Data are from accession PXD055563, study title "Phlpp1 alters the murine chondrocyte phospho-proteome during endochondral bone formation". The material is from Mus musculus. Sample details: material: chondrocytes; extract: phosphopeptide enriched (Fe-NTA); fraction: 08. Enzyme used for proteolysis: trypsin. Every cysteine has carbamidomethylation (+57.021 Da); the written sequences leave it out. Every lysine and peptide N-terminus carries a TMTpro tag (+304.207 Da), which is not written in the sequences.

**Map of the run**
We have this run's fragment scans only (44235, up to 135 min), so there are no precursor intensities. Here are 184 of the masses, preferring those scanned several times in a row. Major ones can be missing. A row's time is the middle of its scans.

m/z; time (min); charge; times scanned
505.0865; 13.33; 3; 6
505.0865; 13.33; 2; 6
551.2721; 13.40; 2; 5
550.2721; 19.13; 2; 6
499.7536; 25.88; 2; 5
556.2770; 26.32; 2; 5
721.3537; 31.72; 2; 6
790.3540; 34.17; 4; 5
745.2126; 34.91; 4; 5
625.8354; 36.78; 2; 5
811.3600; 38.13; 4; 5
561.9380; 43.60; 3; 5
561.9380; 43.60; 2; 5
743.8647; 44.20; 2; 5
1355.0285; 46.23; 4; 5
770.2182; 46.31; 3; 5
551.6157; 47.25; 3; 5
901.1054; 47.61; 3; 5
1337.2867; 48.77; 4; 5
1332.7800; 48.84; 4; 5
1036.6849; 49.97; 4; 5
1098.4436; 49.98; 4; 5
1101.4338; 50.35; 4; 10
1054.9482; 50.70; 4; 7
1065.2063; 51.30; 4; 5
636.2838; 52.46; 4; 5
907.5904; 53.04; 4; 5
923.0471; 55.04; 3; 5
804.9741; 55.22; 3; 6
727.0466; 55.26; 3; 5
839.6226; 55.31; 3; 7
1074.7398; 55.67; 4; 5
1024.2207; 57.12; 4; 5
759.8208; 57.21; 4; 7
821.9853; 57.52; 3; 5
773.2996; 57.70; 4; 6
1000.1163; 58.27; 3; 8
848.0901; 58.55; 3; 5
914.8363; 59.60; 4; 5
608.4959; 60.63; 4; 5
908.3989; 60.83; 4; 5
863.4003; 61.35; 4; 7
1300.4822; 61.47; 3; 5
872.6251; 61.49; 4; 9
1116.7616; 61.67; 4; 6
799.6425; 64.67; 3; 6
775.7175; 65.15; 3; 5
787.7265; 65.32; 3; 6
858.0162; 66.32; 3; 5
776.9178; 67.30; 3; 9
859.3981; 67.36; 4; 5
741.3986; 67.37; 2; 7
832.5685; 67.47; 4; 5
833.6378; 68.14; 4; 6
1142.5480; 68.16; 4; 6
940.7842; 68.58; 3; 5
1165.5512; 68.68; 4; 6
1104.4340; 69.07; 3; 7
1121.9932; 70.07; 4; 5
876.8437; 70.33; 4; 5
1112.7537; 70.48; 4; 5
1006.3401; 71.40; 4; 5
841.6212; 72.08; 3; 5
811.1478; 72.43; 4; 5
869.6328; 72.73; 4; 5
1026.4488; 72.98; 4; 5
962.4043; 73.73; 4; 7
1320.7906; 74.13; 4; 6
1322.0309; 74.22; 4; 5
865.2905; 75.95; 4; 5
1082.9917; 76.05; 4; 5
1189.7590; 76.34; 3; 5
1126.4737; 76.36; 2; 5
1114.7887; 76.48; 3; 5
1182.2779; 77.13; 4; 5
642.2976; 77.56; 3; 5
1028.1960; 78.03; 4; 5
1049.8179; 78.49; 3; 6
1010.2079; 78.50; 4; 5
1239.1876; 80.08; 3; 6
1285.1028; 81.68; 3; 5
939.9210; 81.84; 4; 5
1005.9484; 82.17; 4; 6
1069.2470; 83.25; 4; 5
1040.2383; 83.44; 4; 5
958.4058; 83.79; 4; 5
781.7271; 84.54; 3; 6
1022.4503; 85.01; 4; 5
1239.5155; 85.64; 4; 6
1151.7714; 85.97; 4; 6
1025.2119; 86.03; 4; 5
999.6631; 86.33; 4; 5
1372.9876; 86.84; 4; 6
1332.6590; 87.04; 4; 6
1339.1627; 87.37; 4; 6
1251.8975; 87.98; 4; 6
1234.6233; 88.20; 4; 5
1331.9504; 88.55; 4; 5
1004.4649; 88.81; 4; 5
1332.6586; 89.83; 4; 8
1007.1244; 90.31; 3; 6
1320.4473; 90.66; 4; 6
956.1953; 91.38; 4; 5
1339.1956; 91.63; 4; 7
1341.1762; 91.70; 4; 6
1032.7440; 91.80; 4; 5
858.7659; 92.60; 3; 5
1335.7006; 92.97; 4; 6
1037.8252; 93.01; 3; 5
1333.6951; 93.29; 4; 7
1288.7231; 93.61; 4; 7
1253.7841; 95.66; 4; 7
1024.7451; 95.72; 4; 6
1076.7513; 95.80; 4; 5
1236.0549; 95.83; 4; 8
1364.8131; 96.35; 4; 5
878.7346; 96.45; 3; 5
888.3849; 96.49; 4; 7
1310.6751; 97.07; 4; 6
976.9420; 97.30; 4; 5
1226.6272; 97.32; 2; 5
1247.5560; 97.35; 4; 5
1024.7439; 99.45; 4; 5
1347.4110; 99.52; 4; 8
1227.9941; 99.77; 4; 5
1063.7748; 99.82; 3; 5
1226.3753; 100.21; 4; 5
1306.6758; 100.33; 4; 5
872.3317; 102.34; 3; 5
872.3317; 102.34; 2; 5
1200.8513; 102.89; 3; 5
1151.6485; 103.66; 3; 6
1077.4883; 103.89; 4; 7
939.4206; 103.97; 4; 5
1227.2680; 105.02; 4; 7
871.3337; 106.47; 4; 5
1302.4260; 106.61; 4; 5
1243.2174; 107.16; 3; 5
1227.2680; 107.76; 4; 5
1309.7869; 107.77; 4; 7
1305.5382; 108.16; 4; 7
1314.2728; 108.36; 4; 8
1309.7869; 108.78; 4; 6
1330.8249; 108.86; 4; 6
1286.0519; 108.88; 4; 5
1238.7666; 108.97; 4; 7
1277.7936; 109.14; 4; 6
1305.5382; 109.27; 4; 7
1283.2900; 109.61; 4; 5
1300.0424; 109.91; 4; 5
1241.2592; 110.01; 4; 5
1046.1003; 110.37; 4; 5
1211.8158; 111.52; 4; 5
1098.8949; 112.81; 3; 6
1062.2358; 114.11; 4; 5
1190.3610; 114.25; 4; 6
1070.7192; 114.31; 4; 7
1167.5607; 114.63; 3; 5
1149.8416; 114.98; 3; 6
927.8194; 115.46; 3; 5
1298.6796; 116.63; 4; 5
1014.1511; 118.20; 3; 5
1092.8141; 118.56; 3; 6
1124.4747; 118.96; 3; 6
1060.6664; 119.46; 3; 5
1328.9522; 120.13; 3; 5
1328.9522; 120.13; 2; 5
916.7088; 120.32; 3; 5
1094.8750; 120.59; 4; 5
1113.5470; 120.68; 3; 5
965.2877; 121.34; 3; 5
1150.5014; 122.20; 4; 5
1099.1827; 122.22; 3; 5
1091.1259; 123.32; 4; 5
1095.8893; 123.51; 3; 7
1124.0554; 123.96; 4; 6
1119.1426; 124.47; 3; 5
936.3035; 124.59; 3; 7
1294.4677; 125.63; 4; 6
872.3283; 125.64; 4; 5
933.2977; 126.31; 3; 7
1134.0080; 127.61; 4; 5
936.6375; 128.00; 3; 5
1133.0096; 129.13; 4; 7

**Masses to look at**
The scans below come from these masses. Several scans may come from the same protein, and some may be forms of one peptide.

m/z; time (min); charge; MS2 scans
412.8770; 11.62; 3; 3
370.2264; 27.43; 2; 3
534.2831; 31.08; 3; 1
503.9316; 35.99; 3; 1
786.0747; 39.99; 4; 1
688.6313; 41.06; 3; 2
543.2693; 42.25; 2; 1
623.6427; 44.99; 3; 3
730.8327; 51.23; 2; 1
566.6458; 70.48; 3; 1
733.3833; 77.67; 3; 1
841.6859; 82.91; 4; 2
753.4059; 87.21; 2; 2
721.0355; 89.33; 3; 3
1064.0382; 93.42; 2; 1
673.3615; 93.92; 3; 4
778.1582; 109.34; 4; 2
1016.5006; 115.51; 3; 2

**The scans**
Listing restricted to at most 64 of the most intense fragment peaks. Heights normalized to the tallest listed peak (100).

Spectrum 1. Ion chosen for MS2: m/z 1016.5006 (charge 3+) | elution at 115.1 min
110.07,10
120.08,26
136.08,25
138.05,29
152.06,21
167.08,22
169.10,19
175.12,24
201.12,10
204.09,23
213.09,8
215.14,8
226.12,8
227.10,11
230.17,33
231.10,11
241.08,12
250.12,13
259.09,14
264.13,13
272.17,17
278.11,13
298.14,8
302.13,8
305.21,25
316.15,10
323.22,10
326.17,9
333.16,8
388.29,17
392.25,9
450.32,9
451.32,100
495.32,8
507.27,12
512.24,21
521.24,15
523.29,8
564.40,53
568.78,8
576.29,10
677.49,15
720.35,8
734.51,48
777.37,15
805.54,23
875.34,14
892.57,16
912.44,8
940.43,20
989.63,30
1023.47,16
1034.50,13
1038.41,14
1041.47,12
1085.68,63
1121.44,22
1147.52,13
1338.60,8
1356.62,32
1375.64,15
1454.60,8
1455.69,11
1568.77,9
Fragment assignments: y1 +K = 451.32 | y2 +L = 564.40 | y3 +L = 677.49 | y4 +G = 734.51 | y5 +A = 805.54 | y6 +S = 892.57 | y7 +P = 989.63 | y7++ = 495.32 | b1 +S = 392.25 | b2 +D = 507.27 | b6 = 875.34 | b7 +Y = 1038.41 | b11 = 1454.60 | b3-H3PO4 = 576.29 | b5-H3PO4 = 720.35 | b6-H3PO4 = 777.37 | b7-H3PO4 = 940.43 | b8-H3PO4 = 1041.47 | b8-H2O = 1121.44 | b11-H3PO4 = 1356.62 | b12-H3PO4 = 1455.69 | b13-H3PO4 = 1568.77 | internal-LS = 201.12 | internal-TL = 215.14 | internal-GGY = 278.11 | internal-LSD-H2O = 298.14 | internal-SDV = 302.13 | internal-LSD = 316.15 | internal-PPSAGL = 523.29 | imm(Y) = 136.08 | tag ion = 305.21
Suggested sequence: SDS(ph)SGGYTLSDVIQS(ph)PPSAGLLK [65%]; or SDSS(ph)GGYTLSDVIQS(ph)PPSAGLLK [30%]
The fragments leave the site open.

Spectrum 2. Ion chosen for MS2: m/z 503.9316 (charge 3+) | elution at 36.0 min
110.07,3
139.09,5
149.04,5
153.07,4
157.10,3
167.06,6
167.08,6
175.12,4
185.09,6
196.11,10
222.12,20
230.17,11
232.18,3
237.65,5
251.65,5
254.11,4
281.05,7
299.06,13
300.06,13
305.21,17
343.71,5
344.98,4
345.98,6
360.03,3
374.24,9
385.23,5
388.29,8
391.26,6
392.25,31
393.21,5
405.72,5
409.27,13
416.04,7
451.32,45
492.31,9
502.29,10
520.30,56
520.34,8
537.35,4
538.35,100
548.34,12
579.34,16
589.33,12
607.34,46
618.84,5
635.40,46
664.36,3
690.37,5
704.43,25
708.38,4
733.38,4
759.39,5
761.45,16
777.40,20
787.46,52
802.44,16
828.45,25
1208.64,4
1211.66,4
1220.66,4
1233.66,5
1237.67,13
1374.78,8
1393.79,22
Fragment assignments: y1 +K = 451.32 | y2 +S = 538.35 | y3 +P = 635.40 | b1 +S = 392.25 | b2 +Q = 520.30 | b3 +S = 607.34 | b4 +T = 708.38 | y2-H2O = 520.34 | y4-H3PO4 = 704.43 | b2-H2O = 502.29 | b3-H2O = 589.33 | b4-H2O = 690.37 | b5-H3PO4 = 777.40 | a2 = 492.31 | a3 = 579.34 | internal-PS-CO = 157.10 | internal-PS-H2O = 167.08 | internal-PS = 185.09 | tag ion = 305.21
Suggested sequence: SQSTS(ph)PSK [99%]

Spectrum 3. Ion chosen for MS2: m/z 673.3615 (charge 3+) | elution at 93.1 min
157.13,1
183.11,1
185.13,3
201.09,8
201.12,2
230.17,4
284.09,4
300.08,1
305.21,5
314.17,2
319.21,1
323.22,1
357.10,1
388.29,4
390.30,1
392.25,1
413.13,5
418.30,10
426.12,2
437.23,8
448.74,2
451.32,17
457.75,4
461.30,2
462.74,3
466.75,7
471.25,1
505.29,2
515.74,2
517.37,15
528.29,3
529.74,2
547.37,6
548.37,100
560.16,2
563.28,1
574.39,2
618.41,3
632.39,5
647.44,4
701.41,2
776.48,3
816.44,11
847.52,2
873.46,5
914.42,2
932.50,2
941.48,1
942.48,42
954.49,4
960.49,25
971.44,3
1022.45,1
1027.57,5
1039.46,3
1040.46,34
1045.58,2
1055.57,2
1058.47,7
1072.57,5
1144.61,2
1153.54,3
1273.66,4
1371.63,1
Fragment assignments: y1 +K = 451.32 | y2 +P = 548.37 | y3 +V = 647.44 | y4 +E = 776.48 | y5 +A = 847.52 | b1 +L = 418.30 | b2 +V = 517.37 | b3 +D = 632.39 | b5 +S(ph)D = 914.42 | b6 +G = 971.44 | b7 +S = 1058.47 | b10 +LAE = 1371.63 | b4-H3PO4 = 701.41 | b5-H3PO4 = 816.44 | b6-H3PO4 = 873.46 | b7-H3PO4 = 960.49 | b7-H2O = 1040.46 | b8-H2O = 1153.54 | b9-H3PO4 = 1144.61 | b10-H3PO4 = 1273.66 | a1 = 390.30 | internal-LA-CO = 157.13 | internal-SL-H2O = 183.11 | internal-LA = 185.13 | internal-AE = 201.09 | internal-SL = 201.12 | internal-LAE = 314.17 | tag ion = 305.21
Suggested sequence: LVDS(ph)DGSLAEVPK [99%]

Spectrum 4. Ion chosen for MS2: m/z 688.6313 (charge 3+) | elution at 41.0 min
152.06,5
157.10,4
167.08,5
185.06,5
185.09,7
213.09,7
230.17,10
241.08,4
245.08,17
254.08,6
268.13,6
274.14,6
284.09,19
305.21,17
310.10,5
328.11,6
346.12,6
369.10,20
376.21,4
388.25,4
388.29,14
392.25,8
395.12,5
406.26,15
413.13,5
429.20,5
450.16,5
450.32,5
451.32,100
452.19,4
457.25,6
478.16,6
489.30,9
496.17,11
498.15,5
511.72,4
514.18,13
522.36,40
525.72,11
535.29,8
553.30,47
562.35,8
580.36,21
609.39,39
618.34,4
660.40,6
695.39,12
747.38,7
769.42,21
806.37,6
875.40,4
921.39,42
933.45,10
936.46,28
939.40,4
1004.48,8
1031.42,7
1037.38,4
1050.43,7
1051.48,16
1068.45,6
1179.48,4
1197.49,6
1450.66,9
Fragment assignments: y1 +K = 451.32 | y2 +A = 522.36 | y3 +S = 609.39 | y4 +C = 769.42 | b1 +T = 406.26 | b2 +M(ox) = 553.30 | b6 = 1037.38 | y4-H2O++ = 376.21 | b2-CH4SO = 489.30 | b2-H2O = 535.29 | b6-H3PO4 = 939.40 | b7-H3PO4 = 1068.45 | b8-H3PO4 = 1197.49 | tag ion = 305.21
Suggested sequence: TM(ox)SS(ph)DDEECSAK [55%]; or TM(ox)S(ph)SDDEECSAK [45%]
The fragments leave the site open.

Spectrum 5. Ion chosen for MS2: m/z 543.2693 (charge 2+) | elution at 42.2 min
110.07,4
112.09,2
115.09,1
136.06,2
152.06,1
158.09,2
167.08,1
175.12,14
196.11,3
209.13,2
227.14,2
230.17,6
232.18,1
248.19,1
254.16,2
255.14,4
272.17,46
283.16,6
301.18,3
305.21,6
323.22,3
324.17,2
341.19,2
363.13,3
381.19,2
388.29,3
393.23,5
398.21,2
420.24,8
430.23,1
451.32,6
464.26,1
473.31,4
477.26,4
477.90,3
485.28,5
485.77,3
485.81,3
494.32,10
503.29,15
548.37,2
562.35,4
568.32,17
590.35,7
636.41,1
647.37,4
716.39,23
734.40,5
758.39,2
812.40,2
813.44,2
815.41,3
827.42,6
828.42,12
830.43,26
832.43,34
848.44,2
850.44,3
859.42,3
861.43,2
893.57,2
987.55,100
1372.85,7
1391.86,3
Fragment assignments: y1 +R = 175.12 | y2 +P = 272.17 | b1 +D = 420.24 | b2 +G = 477.26 | b3 +L = 590.35 | b4 +G = 647.37 | y1-NH3 = 158.09 | y2-H2O = 254.16 | y2-NH3 = 255.14 | y3-H3PO4 = 341.19 | y4-H3PO4 = 398.21 | y6-H3PO4 = 568.32 | b5-H3PO4 = 716.39 | b6-H3PO4 = 813.44 | a3 = 562.35 | imm(R-NH3) = 112.09 | tag ion = 305.21
Suggested sequence: DGLGS(ph)PR [99%]

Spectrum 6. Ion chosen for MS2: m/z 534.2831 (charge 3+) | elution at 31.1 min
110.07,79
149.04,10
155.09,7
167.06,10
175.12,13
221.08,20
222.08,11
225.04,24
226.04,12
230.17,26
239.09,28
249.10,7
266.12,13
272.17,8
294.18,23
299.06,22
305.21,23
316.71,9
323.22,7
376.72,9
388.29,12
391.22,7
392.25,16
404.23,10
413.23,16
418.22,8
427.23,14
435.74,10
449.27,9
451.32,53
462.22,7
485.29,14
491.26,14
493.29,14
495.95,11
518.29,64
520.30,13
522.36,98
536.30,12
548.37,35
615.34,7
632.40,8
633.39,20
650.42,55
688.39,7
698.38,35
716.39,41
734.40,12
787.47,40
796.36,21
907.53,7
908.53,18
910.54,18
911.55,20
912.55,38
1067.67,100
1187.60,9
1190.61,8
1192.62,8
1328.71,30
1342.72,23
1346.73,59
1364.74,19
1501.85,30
Fragment assignments: y1 +K = 451.32 | y2 +A = 522.36 | y3 +Q = 650.42 | y4 +H = 787.47 | y6++ +PT = 493.29 | b1 +S = 392.25 | b2 +G = 449.27 | y3-H2O = 632.40 | y3-NH3 = 633.39 | b3-H3PO4 = 518.29 | b4-H3PO4 = 615.34 | b5-H3PO4 = 716.39 | b5-H2O = 796.36 | b6-H3PO4++ = 427.23 | b7-H3PO4++ = 491.26 | imm(H) = 110.07 | tag ion = 305.21
Suggested sequence: SGS(ph)PTHQAK [99%]

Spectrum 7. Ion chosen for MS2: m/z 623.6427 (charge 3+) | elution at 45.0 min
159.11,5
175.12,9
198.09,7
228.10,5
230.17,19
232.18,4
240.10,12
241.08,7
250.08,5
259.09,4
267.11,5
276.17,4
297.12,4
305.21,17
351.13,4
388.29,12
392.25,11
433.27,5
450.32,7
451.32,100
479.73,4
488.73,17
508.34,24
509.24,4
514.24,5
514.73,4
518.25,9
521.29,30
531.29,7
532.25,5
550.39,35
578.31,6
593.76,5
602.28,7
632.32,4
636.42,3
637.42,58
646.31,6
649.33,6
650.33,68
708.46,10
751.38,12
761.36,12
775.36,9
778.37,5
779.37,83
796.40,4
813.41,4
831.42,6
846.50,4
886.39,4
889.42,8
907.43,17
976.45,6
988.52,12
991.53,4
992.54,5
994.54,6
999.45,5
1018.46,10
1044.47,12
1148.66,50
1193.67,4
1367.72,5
Fragment assignments: y1 +K = 451.32 | y2 +V = 550.39 | y3 +S = 637.42 | y4 +A = 708.46 | b1 +S = 392.25 | b2 +E = 521.29 | b3 +E = 650.33 | b4 +E = 779.37 | b5 +Q = 907.43 | b3-H2O = 632.32 | b4-H2O = 761.36 | b5-H2O = 889.42 | b6-H3PO4 = 976.45 | a4 = 751.38 | internal-EE-H2O = 241.08 | internal-EE = 259.09 | tag ion = 305.21
Suggested sequence: SEEEQS(ph)SASVK [95%]

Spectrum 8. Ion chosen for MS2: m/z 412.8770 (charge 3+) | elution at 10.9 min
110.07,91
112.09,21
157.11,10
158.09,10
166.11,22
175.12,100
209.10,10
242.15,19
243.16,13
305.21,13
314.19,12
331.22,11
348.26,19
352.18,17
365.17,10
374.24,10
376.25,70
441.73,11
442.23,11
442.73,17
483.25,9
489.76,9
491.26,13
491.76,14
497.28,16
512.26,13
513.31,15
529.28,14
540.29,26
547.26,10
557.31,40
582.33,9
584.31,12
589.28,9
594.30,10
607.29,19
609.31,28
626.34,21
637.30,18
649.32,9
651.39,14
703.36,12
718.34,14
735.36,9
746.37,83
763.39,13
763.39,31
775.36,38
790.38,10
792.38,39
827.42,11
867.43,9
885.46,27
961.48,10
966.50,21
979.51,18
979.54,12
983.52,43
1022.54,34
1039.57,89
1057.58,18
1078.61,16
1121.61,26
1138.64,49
Fragment assignments: y1 +R = 175.12 | y2 +R = 331.22 | y2++ = 166.11 | y4 +PE = 557.31 | b1 +A = 376.25 | b2 +H = 513.31 | y1-H2O = 157.11 | y1-NH3 = 158.09 | y2-NH3 = 314.19 | y4-NH3 = 540.29 | y5-H3PO4 = 626.34 | y6-H3PO4 = 763.39 | b3-H3PO4 = 582.33 | a1 = 348.26 | imm(H) = 110.07 | imm(R-NH3) = 112.09 | tag ion = 305.21
Suggested sequence: AHS(ph)PERR [99%]

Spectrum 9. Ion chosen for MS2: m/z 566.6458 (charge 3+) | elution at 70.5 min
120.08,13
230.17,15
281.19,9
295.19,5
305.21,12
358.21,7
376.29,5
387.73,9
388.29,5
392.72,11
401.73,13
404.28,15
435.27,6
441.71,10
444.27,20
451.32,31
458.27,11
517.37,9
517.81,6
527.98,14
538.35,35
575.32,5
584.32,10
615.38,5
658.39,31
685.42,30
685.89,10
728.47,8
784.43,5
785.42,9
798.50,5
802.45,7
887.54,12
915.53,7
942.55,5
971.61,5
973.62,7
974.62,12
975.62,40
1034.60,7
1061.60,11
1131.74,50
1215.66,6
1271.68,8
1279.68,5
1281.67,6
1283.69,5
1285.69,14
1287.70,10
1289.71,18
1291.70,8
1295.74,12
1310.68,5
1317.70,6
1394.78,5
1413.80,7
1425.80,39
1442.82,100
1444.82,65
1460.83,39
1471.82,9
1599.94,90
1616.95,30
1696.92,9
Fragment assignments: y1 +K = 451.32 | y2 +S = 538.35 | y3 +F = 685.42 | y4 +I = 798.50 | y6 +GS = 942.55 | b3++ +RGA = 295.19 | b4-H3PO4 = 658.39 | b5-H3PO4++ = 358.21 | b6-H3PO4 = 802.45 | b6-H3PO4++ = 401.73 | b6-H2O++ = 441.71 | b7-H3PO4 = 915.53 | b7-H3PO4++ = 458.27 | b9-H3PO4++ = 575.32 | imm(F) = 120.08 | tag ion = 305.21
Suggested sequence: RGAS(ph)GSIFSK [95%]

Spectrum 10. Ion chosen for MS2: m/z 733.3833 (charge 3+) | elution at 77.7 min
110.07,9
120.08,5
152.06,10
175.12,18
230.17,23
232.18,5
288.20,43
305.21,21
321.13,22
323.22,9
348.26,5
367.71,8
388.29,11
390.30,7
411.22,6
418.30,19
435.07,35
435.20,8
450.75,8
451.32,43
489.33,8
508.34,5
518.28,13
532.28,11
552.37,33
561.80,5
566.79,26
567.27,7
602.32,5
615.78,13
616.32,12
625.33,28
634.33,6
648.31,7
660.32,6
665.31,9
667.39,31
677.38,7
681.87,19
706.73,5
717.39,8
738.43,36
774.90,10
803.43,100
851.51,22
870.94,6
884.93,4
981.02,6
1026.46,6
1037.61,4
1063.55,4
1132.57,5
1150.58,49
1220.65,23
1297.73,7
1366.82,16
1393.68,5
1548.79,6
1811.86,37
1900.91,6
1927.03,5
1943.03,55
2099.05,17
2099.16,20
Fragment assignments: y1 +K = 451.32 | y2 +T = 552.37 | y3 +D = 667.39 | y4 +A = 738.43 | y5 +L = 851.51 | y7 +SV = 1037.61 | y9 +PY = 1297.73 | b4++ = 367.71 | b4-NH3 = 717.39 | b5-H3PO4 = 803.43 | b6-H3PO4++ = 450.75 | b7-H3PO4 = 1063.55 | b7-H3PO4++ = 532.28 | b8-H3PO4 = 1150.58 | b8-H2O++ = 615.78 | b9-H3PO4++ = 625.33 | b9-H2O++ = 665.31 | b10-H3PO4++ = 681.87 | b12-H3PO4 = 1548.79 | b12-H3PO4++ = 774.90 | tag ion = 305.21
Suggested sequence: RESGS(ph)PYSVLADTK [99%]

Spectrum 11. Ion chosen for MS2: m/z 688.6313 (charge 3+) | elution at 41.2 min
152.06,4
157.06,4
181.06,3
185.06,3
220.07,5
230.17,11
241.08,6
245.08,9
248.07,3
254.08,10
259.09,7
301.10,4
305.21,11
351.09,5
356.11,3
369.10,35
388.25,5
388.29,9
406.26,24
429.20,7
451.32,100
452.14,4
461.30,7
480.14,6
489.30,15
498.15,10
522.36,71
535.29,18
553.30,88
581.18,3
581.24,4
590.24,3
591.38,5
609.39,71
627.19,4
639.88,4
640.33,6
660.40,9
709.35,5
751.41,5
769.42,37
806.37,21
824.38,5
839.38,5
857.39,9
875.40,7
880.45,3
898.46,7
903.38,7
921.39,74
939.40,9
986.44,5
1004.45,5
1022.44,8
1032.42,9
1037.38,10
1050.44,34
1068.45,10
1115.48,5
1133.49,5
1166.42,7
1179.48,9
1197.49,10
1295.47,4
Fragment assignments: y1 +K = 451.32 | y2 +A = 522.36 | y3 +S = 609.39 | y4 +C = 769.42 | y5 +E = 898.46 | b1 +T = 406.26 | b2 +M(ox) = 553.30 | b3 +S = 640.33 | b6 +S(ph)DD = 1037.38 | b7 +E = 1166.42 | b8 +E = 1295.47 | y3-H2O = 591.38 | y4-H2O = 751.41 | y5-H2O = 880.45 | b2-CH4SO = 489.30 | b2-H2O = 535.29 | b4-H3PO4 = 709.35 | b5-H3PO4 = 824.38 | b6-H3PO4 = 939.40 | b7-H3PO4 = 1068.45 | b8-H3PO4 = 1197.49 | internal-CS-CO = 220.07 | internal-EE-H2O = 241.08 | internal-DE = 245.08 | internal-CS = 248.07 | internal-EE = 259.09 | tag ion = 305.21
Suggested sequence: TM(ox)SS(ph)DDEECSAK [95%]

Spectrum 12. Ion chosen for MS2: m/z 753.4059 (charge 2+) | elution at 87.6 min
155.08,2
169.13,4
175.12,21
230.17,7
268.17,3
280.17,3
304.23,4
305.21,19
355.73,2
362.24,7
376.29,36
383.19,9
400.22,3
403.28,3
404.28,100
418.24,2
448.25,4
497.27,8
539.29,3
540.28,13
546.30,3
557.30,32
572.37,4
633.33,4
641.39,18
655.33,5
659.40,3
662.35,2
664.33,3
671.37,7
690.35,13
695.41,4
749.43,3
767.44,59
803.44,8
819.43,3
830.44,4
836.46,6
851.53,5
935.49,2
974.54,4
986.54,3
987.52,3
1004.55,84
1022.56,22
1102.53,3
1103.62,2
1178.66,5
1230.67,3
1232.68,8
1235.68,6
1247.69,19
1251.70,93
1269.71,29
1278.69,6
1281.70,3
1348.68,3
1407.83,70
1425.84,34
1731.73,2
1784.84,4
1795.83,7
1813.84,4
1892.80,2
Fragment assignments: y1 +R = 175.12 | y5 = 557.30 | y7 +PL = 767.44 | y10 +PAS(ph) = 1102.53 | b1 +V = 404.28 | b3 +PA = 572.37 | y5-H2O = 539.29 | y5-NH3 = 540.28 | y7-H2O = 749.43 | y8-H3PO4 = 836.46 | y10-H3PO4 = 1004.55 | b4-H3PO4 = 641.39 | b6-H3PO4 = 851.53 | a1 = 376.29 | internal-PG = 155.08 | internal-LPG = 268.17 | internal-PGLD = 383.19 | tag ion = 305.21
Suggested sequence: VPAS(ph)PLPGLDR [99%]

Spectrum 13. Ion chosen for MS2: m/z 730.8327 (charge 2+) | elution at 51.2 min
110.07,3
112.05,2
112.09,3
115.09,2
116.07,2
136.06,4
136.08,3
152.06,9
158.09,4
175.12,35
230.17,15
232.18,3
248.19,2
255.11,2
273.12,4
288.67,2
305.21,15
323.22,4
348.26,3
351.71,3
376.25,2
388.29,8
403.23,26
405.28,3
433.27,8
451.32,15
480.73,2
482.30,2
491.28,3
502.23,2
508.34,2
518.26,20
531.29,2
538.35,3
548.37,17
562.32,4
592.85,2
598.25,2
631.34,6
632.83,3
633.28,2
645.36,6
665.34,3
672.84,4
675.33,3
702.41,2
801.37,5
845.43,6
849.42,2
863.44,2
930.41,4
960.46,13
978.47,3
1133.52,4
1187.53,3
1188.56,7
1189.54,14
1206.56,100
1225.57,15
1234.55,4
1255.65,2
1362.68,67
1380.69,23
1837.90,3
Fragment assignments: y1 +R = 175.12 | y3 +LD = 403.23 | y4 +D = 518.26 | y5 +D = 633.28 | b1 +Q = 433.27 | b2 +E = 562.32 | y1-NH3 = 158.09 | y2-NH3 = 273.12 | y7-H3PO4 = 801.37 | y8-H3PO4 = 930.41 | b3-H3PO4 = 631.34 | b5-H3PO4 = 845.43 | b6-H3PO4 = 960.46 | a1 = 405.28 | imm(R-NH3) = 112.09 | tag ion = 305.21
Suggested sequence: QES(ph)VDDLDR [99%]

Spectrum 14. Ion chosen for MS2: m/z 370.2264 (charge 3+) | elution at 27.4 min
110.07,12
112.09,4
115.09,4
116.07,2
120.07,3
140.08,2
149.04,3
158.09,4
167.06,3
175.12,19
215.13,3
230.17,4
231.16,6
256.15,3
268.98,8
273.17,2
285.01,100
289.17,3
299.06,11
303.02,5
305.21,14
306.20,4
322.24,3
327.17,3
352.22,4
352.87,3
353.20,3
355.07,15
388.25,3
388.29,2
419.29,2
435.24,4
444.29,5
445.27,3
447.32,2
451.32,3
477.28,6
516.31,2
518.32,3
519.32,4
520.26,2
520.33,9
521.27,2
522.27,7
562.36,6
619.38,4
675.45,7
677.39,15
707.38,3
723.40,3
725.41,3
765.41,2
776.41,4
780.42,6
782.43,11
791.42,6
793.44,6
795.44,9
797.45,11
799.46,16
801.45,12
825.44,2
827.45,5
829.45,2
Fragment assignments: y1 +R = 175.12 | y7++ = 353.20 | b3 +VTG = 562.36 | b4 +L = 675.45 | y1-NH3 = 158.09 | imm(R-NH3) = 112.09 | tag ion = 305.21
Suggested sequence: VTGLGTTR [35%]

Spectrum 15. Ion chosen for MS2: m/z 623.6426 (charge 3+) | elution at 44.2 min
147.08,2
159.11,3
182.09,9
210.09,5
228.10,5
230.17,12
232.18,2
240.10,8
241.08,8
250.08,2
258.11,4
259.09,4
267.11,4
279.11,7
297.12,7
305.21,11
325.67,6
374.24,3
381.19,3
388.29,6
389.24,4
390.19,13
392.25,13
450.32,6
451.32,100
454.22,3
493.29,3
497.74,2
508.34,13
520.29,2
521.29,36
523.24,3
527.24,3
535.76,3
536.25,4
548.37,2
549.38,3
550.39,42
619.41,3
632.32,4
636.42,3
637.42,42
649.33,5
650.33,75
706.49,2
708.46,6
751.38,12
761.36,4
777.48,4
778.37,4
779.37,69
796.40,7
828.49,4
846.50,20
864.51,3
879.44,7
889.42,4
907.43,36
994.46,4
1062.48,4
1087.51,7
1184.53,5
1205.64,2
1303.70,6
The same precursor as scan 7. A modification may sit on another residue here, which would move the fragments between the two sites. Recurring here: scan 7's b2, b3, b4, b5, y1, y2, y3 and y4.
Fragment assignments: y1 +K = 451.32 | y2 +V = 550.39 | y3 +S = 637.42 | y4 +A = 708.46 | b1 +S = 392.25 | b2 +E = 521.29 | b3 +E = 650.33 | b4 +E = 779.37 | b5 +Q = 907.43 | b6 +S = 994.46 | y3-H2O = 619.41 | y5-H3PO4 = 777.48 | y5-H3PO4++ = 389.24 | y6-H3PO4 = 864.51 | b3-H2O = 632.32 | b4-H2O = 761.36 | b5-H2O = 889.42 | a2 = 493.29 | a4 = 751.38 | a5 = 879.44 | internal-EQ-H2O = 240.10 | internal-EE-H2O = 241.08 | internal-EQ = 258.11 | internal-EE = 259.09 | tag ion = 305.21
Suggested sequence: SEEEQSS(ph)ASVK [99%]

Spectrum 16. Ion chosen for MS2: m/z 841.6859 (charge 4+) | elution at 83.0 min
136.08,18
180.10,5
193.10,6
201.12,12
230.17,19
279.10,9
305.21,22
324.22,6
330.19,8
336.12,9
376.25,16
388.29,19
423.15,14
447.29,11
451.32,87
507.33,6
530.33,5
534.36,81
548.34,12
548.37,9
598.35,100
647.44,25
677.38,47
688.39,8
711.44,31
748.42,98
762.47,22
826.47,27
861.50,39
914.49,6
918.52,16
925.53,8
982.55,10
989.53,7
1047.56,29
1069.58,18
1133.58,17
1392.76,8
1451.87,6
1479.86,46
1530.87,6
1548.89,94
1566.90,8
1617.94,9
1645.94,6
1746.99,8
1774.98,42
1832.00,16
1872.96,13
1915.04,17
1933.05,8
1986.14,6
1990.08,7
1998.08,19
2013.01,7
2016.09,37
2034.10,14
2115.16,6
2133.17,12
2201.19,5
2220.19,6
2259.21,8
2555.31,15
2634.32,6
Fragment assignments: y1 +K = 451.32 | y2 +M(ox) = 598.35 | y3 +I = 711.44 | y4 +D = 826.47 | y5 +Y = 989.53 | y7 +SG = 1133.58 | b1 +A = 376.25 | b2 +A = 447.29 | b3 +T = 548.34 | b4 +E = 677.38 | b5 +A = 748.42 | b6 +L = 861.50 | b7 +G = 918.52 | b8 +E = 1047.56 | b9 +K = 1479.86 | b12 +S(ph)PE = 1872.96 | y2-CH4SO = 534.36 | y3-CH4SO = 647.44 | y4-CH4SO = 762.47 | y5-CH4SO = 925.53 | y6-CH4SO = 982.55 | y7-CH4SO = 1069.58 | b3-H2O = 530.33 | b10-H3PO4 = 1548.89 | b11-H3PO4 = 1645.94 | b12-H3PO4 = 1774.98 | b13-H3PO4 = 1832.00 | b14-H3PO4 = 1933.05 | b14-H2O = 2013.01 | b15-H3PO4 = 2034.10 | b16-H3PO4 = 2133.17 | b17-H3PO4 = 2220.19 | b20-H3PO4 = 2555.31 | a9 = 1451.87 | internal-TV = 201.12 | internal-YD = 279.10 | internal-GYD = 336.12 | internal-SGYD = 423.15 | imm(Y) = 136.08 | tag ion = 305.21
Suggested sequence: AATEALGEKS(ph)PEGTTVSGYDIM(ox)K [65%]; or AATEALGEKSPEGT(ph)TVSGYDIM(ox)K [20%]; or AATEALGEKSPEGTT(ph)VSGYDIM(ox)K [15%]
The fragments leave the site open.

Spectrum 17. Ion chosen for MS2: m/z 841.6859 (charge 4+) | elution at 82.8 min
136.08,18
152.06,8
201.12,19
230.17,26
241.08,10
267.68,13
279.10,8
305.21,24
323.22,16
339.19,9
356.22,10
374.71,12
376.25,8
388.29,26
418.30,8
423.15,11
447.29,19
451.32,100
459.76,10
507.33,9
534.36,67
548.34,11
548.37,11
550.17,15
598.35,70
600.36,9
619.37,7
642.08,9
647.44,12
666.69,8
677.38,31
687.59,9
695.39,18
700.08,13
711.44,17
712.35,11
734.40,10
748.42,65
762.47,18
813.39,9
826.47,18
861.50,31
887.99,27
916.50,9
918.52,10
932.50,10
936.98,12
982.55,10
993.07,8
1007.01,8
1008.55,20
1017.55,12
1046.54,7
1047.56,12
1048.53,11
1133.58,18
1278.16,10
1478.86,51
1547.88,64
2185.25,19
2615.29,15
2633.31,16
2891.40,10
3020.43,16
Fragment assignments: y1 +K = 451.32 | y2 +M(ox) = 598.35 | y3 +I = 711.44 | y3++ = 356.22 | y4 +D = 826.47 | y6 +GY = 1046.54 | y7 +S = 1133.58 | b1 +A = 376.25 | b2 +A = 447.29 | b3 +T = 548.34 | b4 +E = 677.38 | b5 +A = 748.42 | b6 +L = 861.50 | b7 +G = 918.52 | b8 +E = 1047.56 | b12++ = 936.98 | y2-CH4SO = 534.36 | y3-CH4SO = 647.44 | y4-CH4SO = 762.47 | y6-CH4SO = 982.55 | b12-H3PO4++ = 887.99 | b13-H3PO4++ = 916.50 | b14-H2O++ = 1007.01 | b15-H3PO4++ = 1017.55 | b20-H3PO4++ = 1278.16 | internal-TV = 201.12 | internal-YD = 279.10 | internal-SGYD = 423.15 | internal-GEK = 619.37 | imm(Y) = 136.08 | tag ion = 305.21
Suggested sequence: AATEALGEKS(ph)PEGTTVSGYDIM(ox)K [99%]

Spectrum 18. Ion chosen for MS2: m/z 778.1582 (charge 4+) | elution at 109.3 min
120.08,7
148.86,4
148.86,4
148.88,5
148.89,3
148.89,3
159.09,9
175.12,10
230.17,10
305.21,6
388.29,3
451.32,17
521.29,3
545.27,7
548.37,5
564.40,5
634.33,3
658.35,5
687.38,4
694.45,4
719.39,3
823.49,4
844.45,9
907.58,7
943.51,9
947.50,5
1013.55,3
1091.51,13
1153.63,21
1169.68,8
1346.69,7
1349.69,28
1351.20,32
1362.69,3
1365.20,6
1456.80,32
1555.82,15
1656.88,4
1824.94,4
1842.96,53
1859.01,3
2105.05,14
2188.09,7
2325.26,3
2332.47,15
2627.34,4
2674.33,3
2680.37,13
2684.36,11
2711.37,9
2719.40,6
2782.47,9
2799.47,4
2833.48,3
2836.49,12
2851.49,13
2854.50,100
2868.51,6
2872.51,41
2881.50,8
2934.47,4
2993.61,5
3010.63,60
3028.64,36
Fragment assignments: y1 +R = 175.12 | y6 = 687.38 | y10 = 1153.63 | y12 +FR = 1456.80 | y14 +AE = 1656.88 | y15 +W = 1842.96 | y17 +FD = 2105.05 | b5++ = 634.33 | y15-H2O = 1824.94 | y18-H2O = 2188.09 | b3-H3PO4 = 907.58 | b5-H3PO4 = 1169.68 | b10-H3PO4 = 1859.01 | b14-H3PO4 = 2325.26 | imm(F) = 120.08 | imm(W) = 159.09 | tag ion = 305.21
Suggested sequence: S(ph)KTFDWAEFRPIQQALAQER [60%]; or SKT(ph)FDWAEFRPIQQALAQER [30%]
The fragments leave the site open.

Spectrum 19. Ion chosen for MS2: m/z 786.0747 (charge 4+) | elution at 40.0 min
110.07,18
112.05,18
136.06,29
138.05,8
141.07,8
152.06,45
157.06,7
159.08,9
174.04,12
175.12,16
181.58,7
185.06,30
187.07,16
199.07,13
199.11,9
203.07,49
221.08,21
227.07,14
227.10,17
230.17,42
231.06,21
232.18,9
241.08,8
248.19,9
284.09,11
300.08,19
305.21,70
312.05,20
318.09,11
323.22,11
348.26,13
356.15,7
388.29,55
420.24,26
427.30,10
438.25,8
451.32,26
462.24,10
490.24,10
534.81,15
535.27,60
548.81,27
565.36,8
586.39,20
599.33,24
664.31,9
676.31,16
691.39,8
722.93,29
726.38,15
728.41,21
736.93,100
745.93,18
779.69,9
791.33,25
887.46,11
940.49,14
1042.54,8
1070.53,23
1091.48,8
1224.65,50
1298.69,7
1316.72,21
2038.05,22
Fragment assignments: y2 +DS = 221.08 | b1 +D = 420.24 | b2 +D = 535.27 | b3 +E = 664.31 | b4++ +K = 548.81 | b7++ +EPE = 726.38 | y2-H2O = 203.07 | y3-H2O = 318.09 | tag ion = 305.21
Suggested sequence: DDEKEPEEGEDDRDS(ph)ANGEDDS [90%]

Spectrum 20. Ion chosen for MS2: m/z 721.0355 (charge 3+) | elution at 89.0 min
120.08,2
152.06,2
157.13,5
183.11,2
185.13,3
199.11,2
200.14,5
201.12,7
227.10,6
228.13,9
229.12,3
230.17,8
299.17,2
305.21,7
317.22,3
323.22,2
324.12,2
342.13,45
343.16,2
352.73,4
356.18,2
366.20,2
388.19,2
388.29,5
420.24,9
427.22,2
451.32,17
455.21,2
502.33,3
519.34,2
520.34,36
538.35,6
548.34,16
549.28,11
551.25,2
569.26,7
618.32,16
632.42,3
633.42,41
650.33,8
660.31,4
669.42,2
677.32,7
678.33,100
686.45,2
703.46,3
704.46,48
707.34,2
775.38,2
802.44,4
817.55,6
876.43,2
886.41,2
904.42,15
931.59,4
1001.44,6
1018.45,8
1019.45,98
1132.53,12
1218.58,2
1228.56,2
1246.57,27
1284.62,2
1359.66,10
Fragment assignments: y1 +K = 451.32 | y2 +S(ph) = 618.32 | y3++ +I = 366.20 | y4 +A = 802.44 | b1 +D = 420.24 | b2 +E = 549.28 | b3 +E = 678.33 | b4 +P = 775.38 | b5 +E = 904.42 | b6 +D = 1019.45 | b7 +I = 1132.53 | b8 +N = 1246.57 | b9 +I = 1359.66 | y2-H3PO4 = 520.34 | y3-H3PO4 = 633.42 | y3-H3PO4++ = 317.22 | y4-H3PO4 = 704.46 | y4-H3PO4++ = 352.73 | y5-H3PO4 = 817.55 | y6-H3PO4 = 931.59 | b3-H2O = 660.31 | b5-H2O = 886.41 | b6-H2O = 1001.44 | b8-H2O = 1228.56 | a3 = 650.33 | a5 = 876.43 | a8 = 1218.58 | internal-IA-CO = 157.13 | internal-IA = 185.13 | internal-EP-CO = 199.11 | internal-IN-CO = 200.14 | internal-DI-CO = 201.12 | internal-EP = 227.10 | internal-IN = 228.13 | internal-DI = 229.12 | internal-NIA = 299.17 | internal-PED-H2O = 324.12 | internal-PED = 342.13 | internal-DIN = 343.16 | internal-PEDI = 455.21 | internal-PEDIN = 569.26 | tag ion = 305.21
Suggested sequence: DEEPEDINIAIS(ph)K [99%]

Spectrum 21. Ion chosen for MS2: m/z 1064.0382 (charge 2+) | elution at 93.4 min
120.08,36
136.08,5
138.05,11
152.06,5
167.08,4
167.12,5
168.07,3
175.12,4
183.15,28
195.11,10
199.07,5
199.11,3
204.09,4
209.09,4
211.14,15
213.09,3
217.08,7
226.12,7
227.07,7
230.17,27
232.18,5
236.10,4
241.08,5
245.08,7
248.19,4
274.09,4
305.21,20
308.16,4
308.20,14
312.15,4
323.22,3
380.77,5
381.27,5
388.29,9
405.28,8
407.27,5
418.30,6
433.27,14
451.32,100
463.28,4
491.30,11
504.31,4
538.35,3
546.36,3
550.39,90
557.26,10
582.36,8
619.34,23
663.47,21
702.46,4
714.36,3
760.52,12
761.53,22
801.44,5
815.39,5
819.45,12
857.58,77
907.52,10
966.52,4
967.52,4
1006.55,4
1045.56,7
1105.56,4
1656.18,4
Fragment assignments: y1 +K = 451.32 | y2 +M = 582.36 | y5 +PVE = 907.52 | b1 +Q = 433.27 | b2 +A = 504.31 | b3 +D = 619.34 | b5 +LS = 819.45 | b6 +F = 966.52 | b5-H2O = 801.44 | a1 = 405.28 | imm(F) = 120.08 | tag ion = 305.21 | b6 isotope = 967.52
Suggested sequence: QADLSFSS(ph)PVEMK [70%]; or QADLSFS(ph)SPVEMK [25%]
The fragments leave the site open.

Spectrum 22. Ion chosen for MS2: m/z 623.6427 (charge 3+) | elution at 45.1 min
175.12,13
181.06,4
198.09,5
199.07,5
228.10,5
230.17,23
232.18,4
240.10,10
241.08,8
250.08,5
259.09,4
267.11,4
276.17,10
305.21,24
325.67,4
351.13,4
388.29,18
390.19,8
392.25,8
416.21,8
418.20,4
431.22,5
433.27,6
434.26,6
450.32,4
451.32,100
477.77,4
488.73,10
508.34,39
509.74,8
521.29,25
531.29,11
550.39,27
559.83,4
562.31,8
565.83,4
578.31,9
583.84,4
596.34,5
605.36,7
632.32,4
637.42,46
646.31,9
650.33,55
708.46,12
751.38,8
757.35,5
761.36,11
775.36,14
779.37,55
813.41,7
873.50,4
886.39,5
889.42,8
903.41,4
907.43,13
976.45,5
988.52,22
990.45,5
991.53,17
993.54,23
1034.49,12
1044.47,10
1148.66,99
The same precursor as scan 7 and at about the same time. Shared peaks include that scan's b2, b3, b4, b5, y1, y2, y3 and y4.
Fragment assignments: y1 +K = 451.32 | y2 +V = 550.39 | y3 +S = 637.42 | y4 +A = 708.46 | b1 +S = 392.25 | b2 +E = 521.29 | b3 +E = 650.33 | b4 +E = 779.37 | b5 +Q = 907.43 | b3-H2O = 632.32 | b4-H2O = 761.36 | b5-H2O = 889.42 | b6-H3PO4 = 976.45 | a4 = 751.38 | internal-EE-H2O = 241.08 | internal-EE = 259.09 | tag ion = 305.21
Suggested sequence: SEEEQS(ph)SASVK [90%]; or SEEEQSS(ph)ASVK [10%]
The fragments leave the site open.

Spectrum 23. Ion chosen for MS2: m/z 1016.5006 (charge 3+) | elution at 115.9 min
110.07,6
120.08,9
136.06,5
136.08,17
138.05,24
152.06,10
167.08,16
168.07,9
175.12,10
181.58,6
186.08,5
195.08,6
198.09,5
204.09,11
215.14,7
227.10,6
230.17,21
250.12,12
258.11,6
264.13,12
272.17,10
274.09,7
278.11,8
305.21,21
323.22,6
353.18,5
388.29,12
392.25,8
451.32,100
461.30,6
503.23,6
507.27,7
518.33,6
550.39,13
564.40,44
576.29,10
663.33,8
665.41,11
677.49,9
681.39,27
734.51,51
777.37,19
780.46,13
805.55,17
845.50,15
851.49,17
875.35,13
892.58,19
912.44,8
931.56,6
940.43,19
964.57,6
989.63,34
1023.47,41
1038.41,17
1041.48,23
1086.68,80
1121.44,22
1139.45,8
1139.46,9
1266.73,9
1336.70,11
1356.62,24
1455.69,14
Fragment assignments: y1 +K = 451.32 | y2 +L = 564.40 | y3 +L = 677.49 | y4 +G = 734.51 | y5 +A = 805.55 | y6 +S = 892.58 | y7 +P = 989.63 | y8 +P = 1086.68 | b1 +S = 392.25 | b2 +D = 507.27 | b6 = 875.35 | b7 +Y = 1038.41 | b8 +T = 1139.46 | b3-H3PO4 = 576.29 | b4-H3PO4 = 663.33 | b6-H3PO4 = 777.37 | b7-H3PO4 = 940.43 | b8-H3PO4 = 1041.48 | b8-H2O = 1121.44 | b11-H3PO4 = 1356.62 | b12-H3PO4 = 1455.69 | internal-TL = 215.14 | internal-GGY = 278.11 | internal-PPSA = 353.18 | imm(Y) = 136.08 | tag ion = 305.21
Suggested sequence: SDS(ph)SGGYTLSDVIQS(ph)PPSAGLLK [70%]; or SDSS(ph)GGYTLSDVIQS(ph)PPSAGLLK [30%]
The fragments leave the site open.

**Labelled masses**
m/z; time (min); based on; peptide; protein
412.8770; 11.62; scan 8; AHS(ph)PERR; Sfswap
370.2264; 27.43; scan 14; VTGLGTTR (only a guess); Hectd1, if the peptide is right
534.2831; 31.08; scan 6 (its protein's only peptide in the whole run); SGS(ph)PTHQAK; Kif26b (rests on one peptide)
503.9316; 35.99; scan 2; SQSTS(ph)PSK; Sfswap
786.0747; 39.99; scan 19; DDEKEPEEGEDDRDS(ph)ANGEDDS; Hnrnpc
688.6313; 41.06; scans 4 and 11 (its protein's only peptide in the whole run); TM(ox)SS(ph)DDEECSAK; Ints10 (rests on one peptide)
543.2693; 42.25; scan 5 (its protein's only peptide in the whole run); DGLGS(ph)PR; Zfp469 (rests on one peptide)
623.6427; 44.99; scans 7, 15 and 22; SEEEQSS(ph)ASVK; Hnrnpc
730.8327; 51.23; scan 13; QES(ph)VDDLDR; Mast4
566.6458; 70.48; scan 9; RGAS(ph)GSIFSK; Mark2
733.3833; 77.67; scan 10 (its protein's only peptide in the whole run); RESGS(ph)PYSVLADTK; Znf652 (rests on one peptide)
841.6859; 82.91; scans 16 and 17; AATEALGEKS(ph)PEGTTVSGYDIM(ox)K; Mprip
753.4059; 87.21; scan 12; VPAS(ph)PLPGLDR; Mark2
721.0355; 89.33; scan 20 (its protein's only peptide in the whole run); DEEPEDINIAIS(ph)K; Kct2 (or a close relative) (rests on one peptide)
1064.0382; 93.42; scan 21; QADLSFSS(ph)PVEMK (site uncertain); Hnrnpc
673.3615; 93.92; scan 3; LVDS(ph)DGSLAEVPK; Steap3
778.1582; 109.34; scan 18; S(ph)KTFDWAEFRPIQQALAQER (site uncertain); Mprip
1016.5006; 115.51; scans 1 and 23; SDS(ph)SGGYTLSDVIQS(ph)PPSAGLLK (site uncertain); Ibtk

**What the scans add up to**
- Scans 2 and 8: 2 peptides of Splicing factor, suppressor of white-apricot homolog (Sfswap, Q3USH5). These scans cover residues 810-816 and 863-870 of its 945 residues.
- Scans 7, 15, 19, 21 and 22: 3 peptides of Heterogeneous nuclear ribonucleoproteins C1/C2 (Hnrnpc, Q9Z204). These scans cover residues 225-237, 241-251 and 292-313 of its 313 residues.
- Scans 9 and 12: 2 peptides of Serine/threonine-protein kinase MARK2 (Mark2, Q05512). These scans cover residues 450-460 and 625-634 of its 776 residues.
- Scans 16, 17 and 18: 2 peptides of Myosin phosphatase Rho-interacting protein (Mprip, P97434). These scans cover residues 538-557 and 967-989 of its 1024 residues.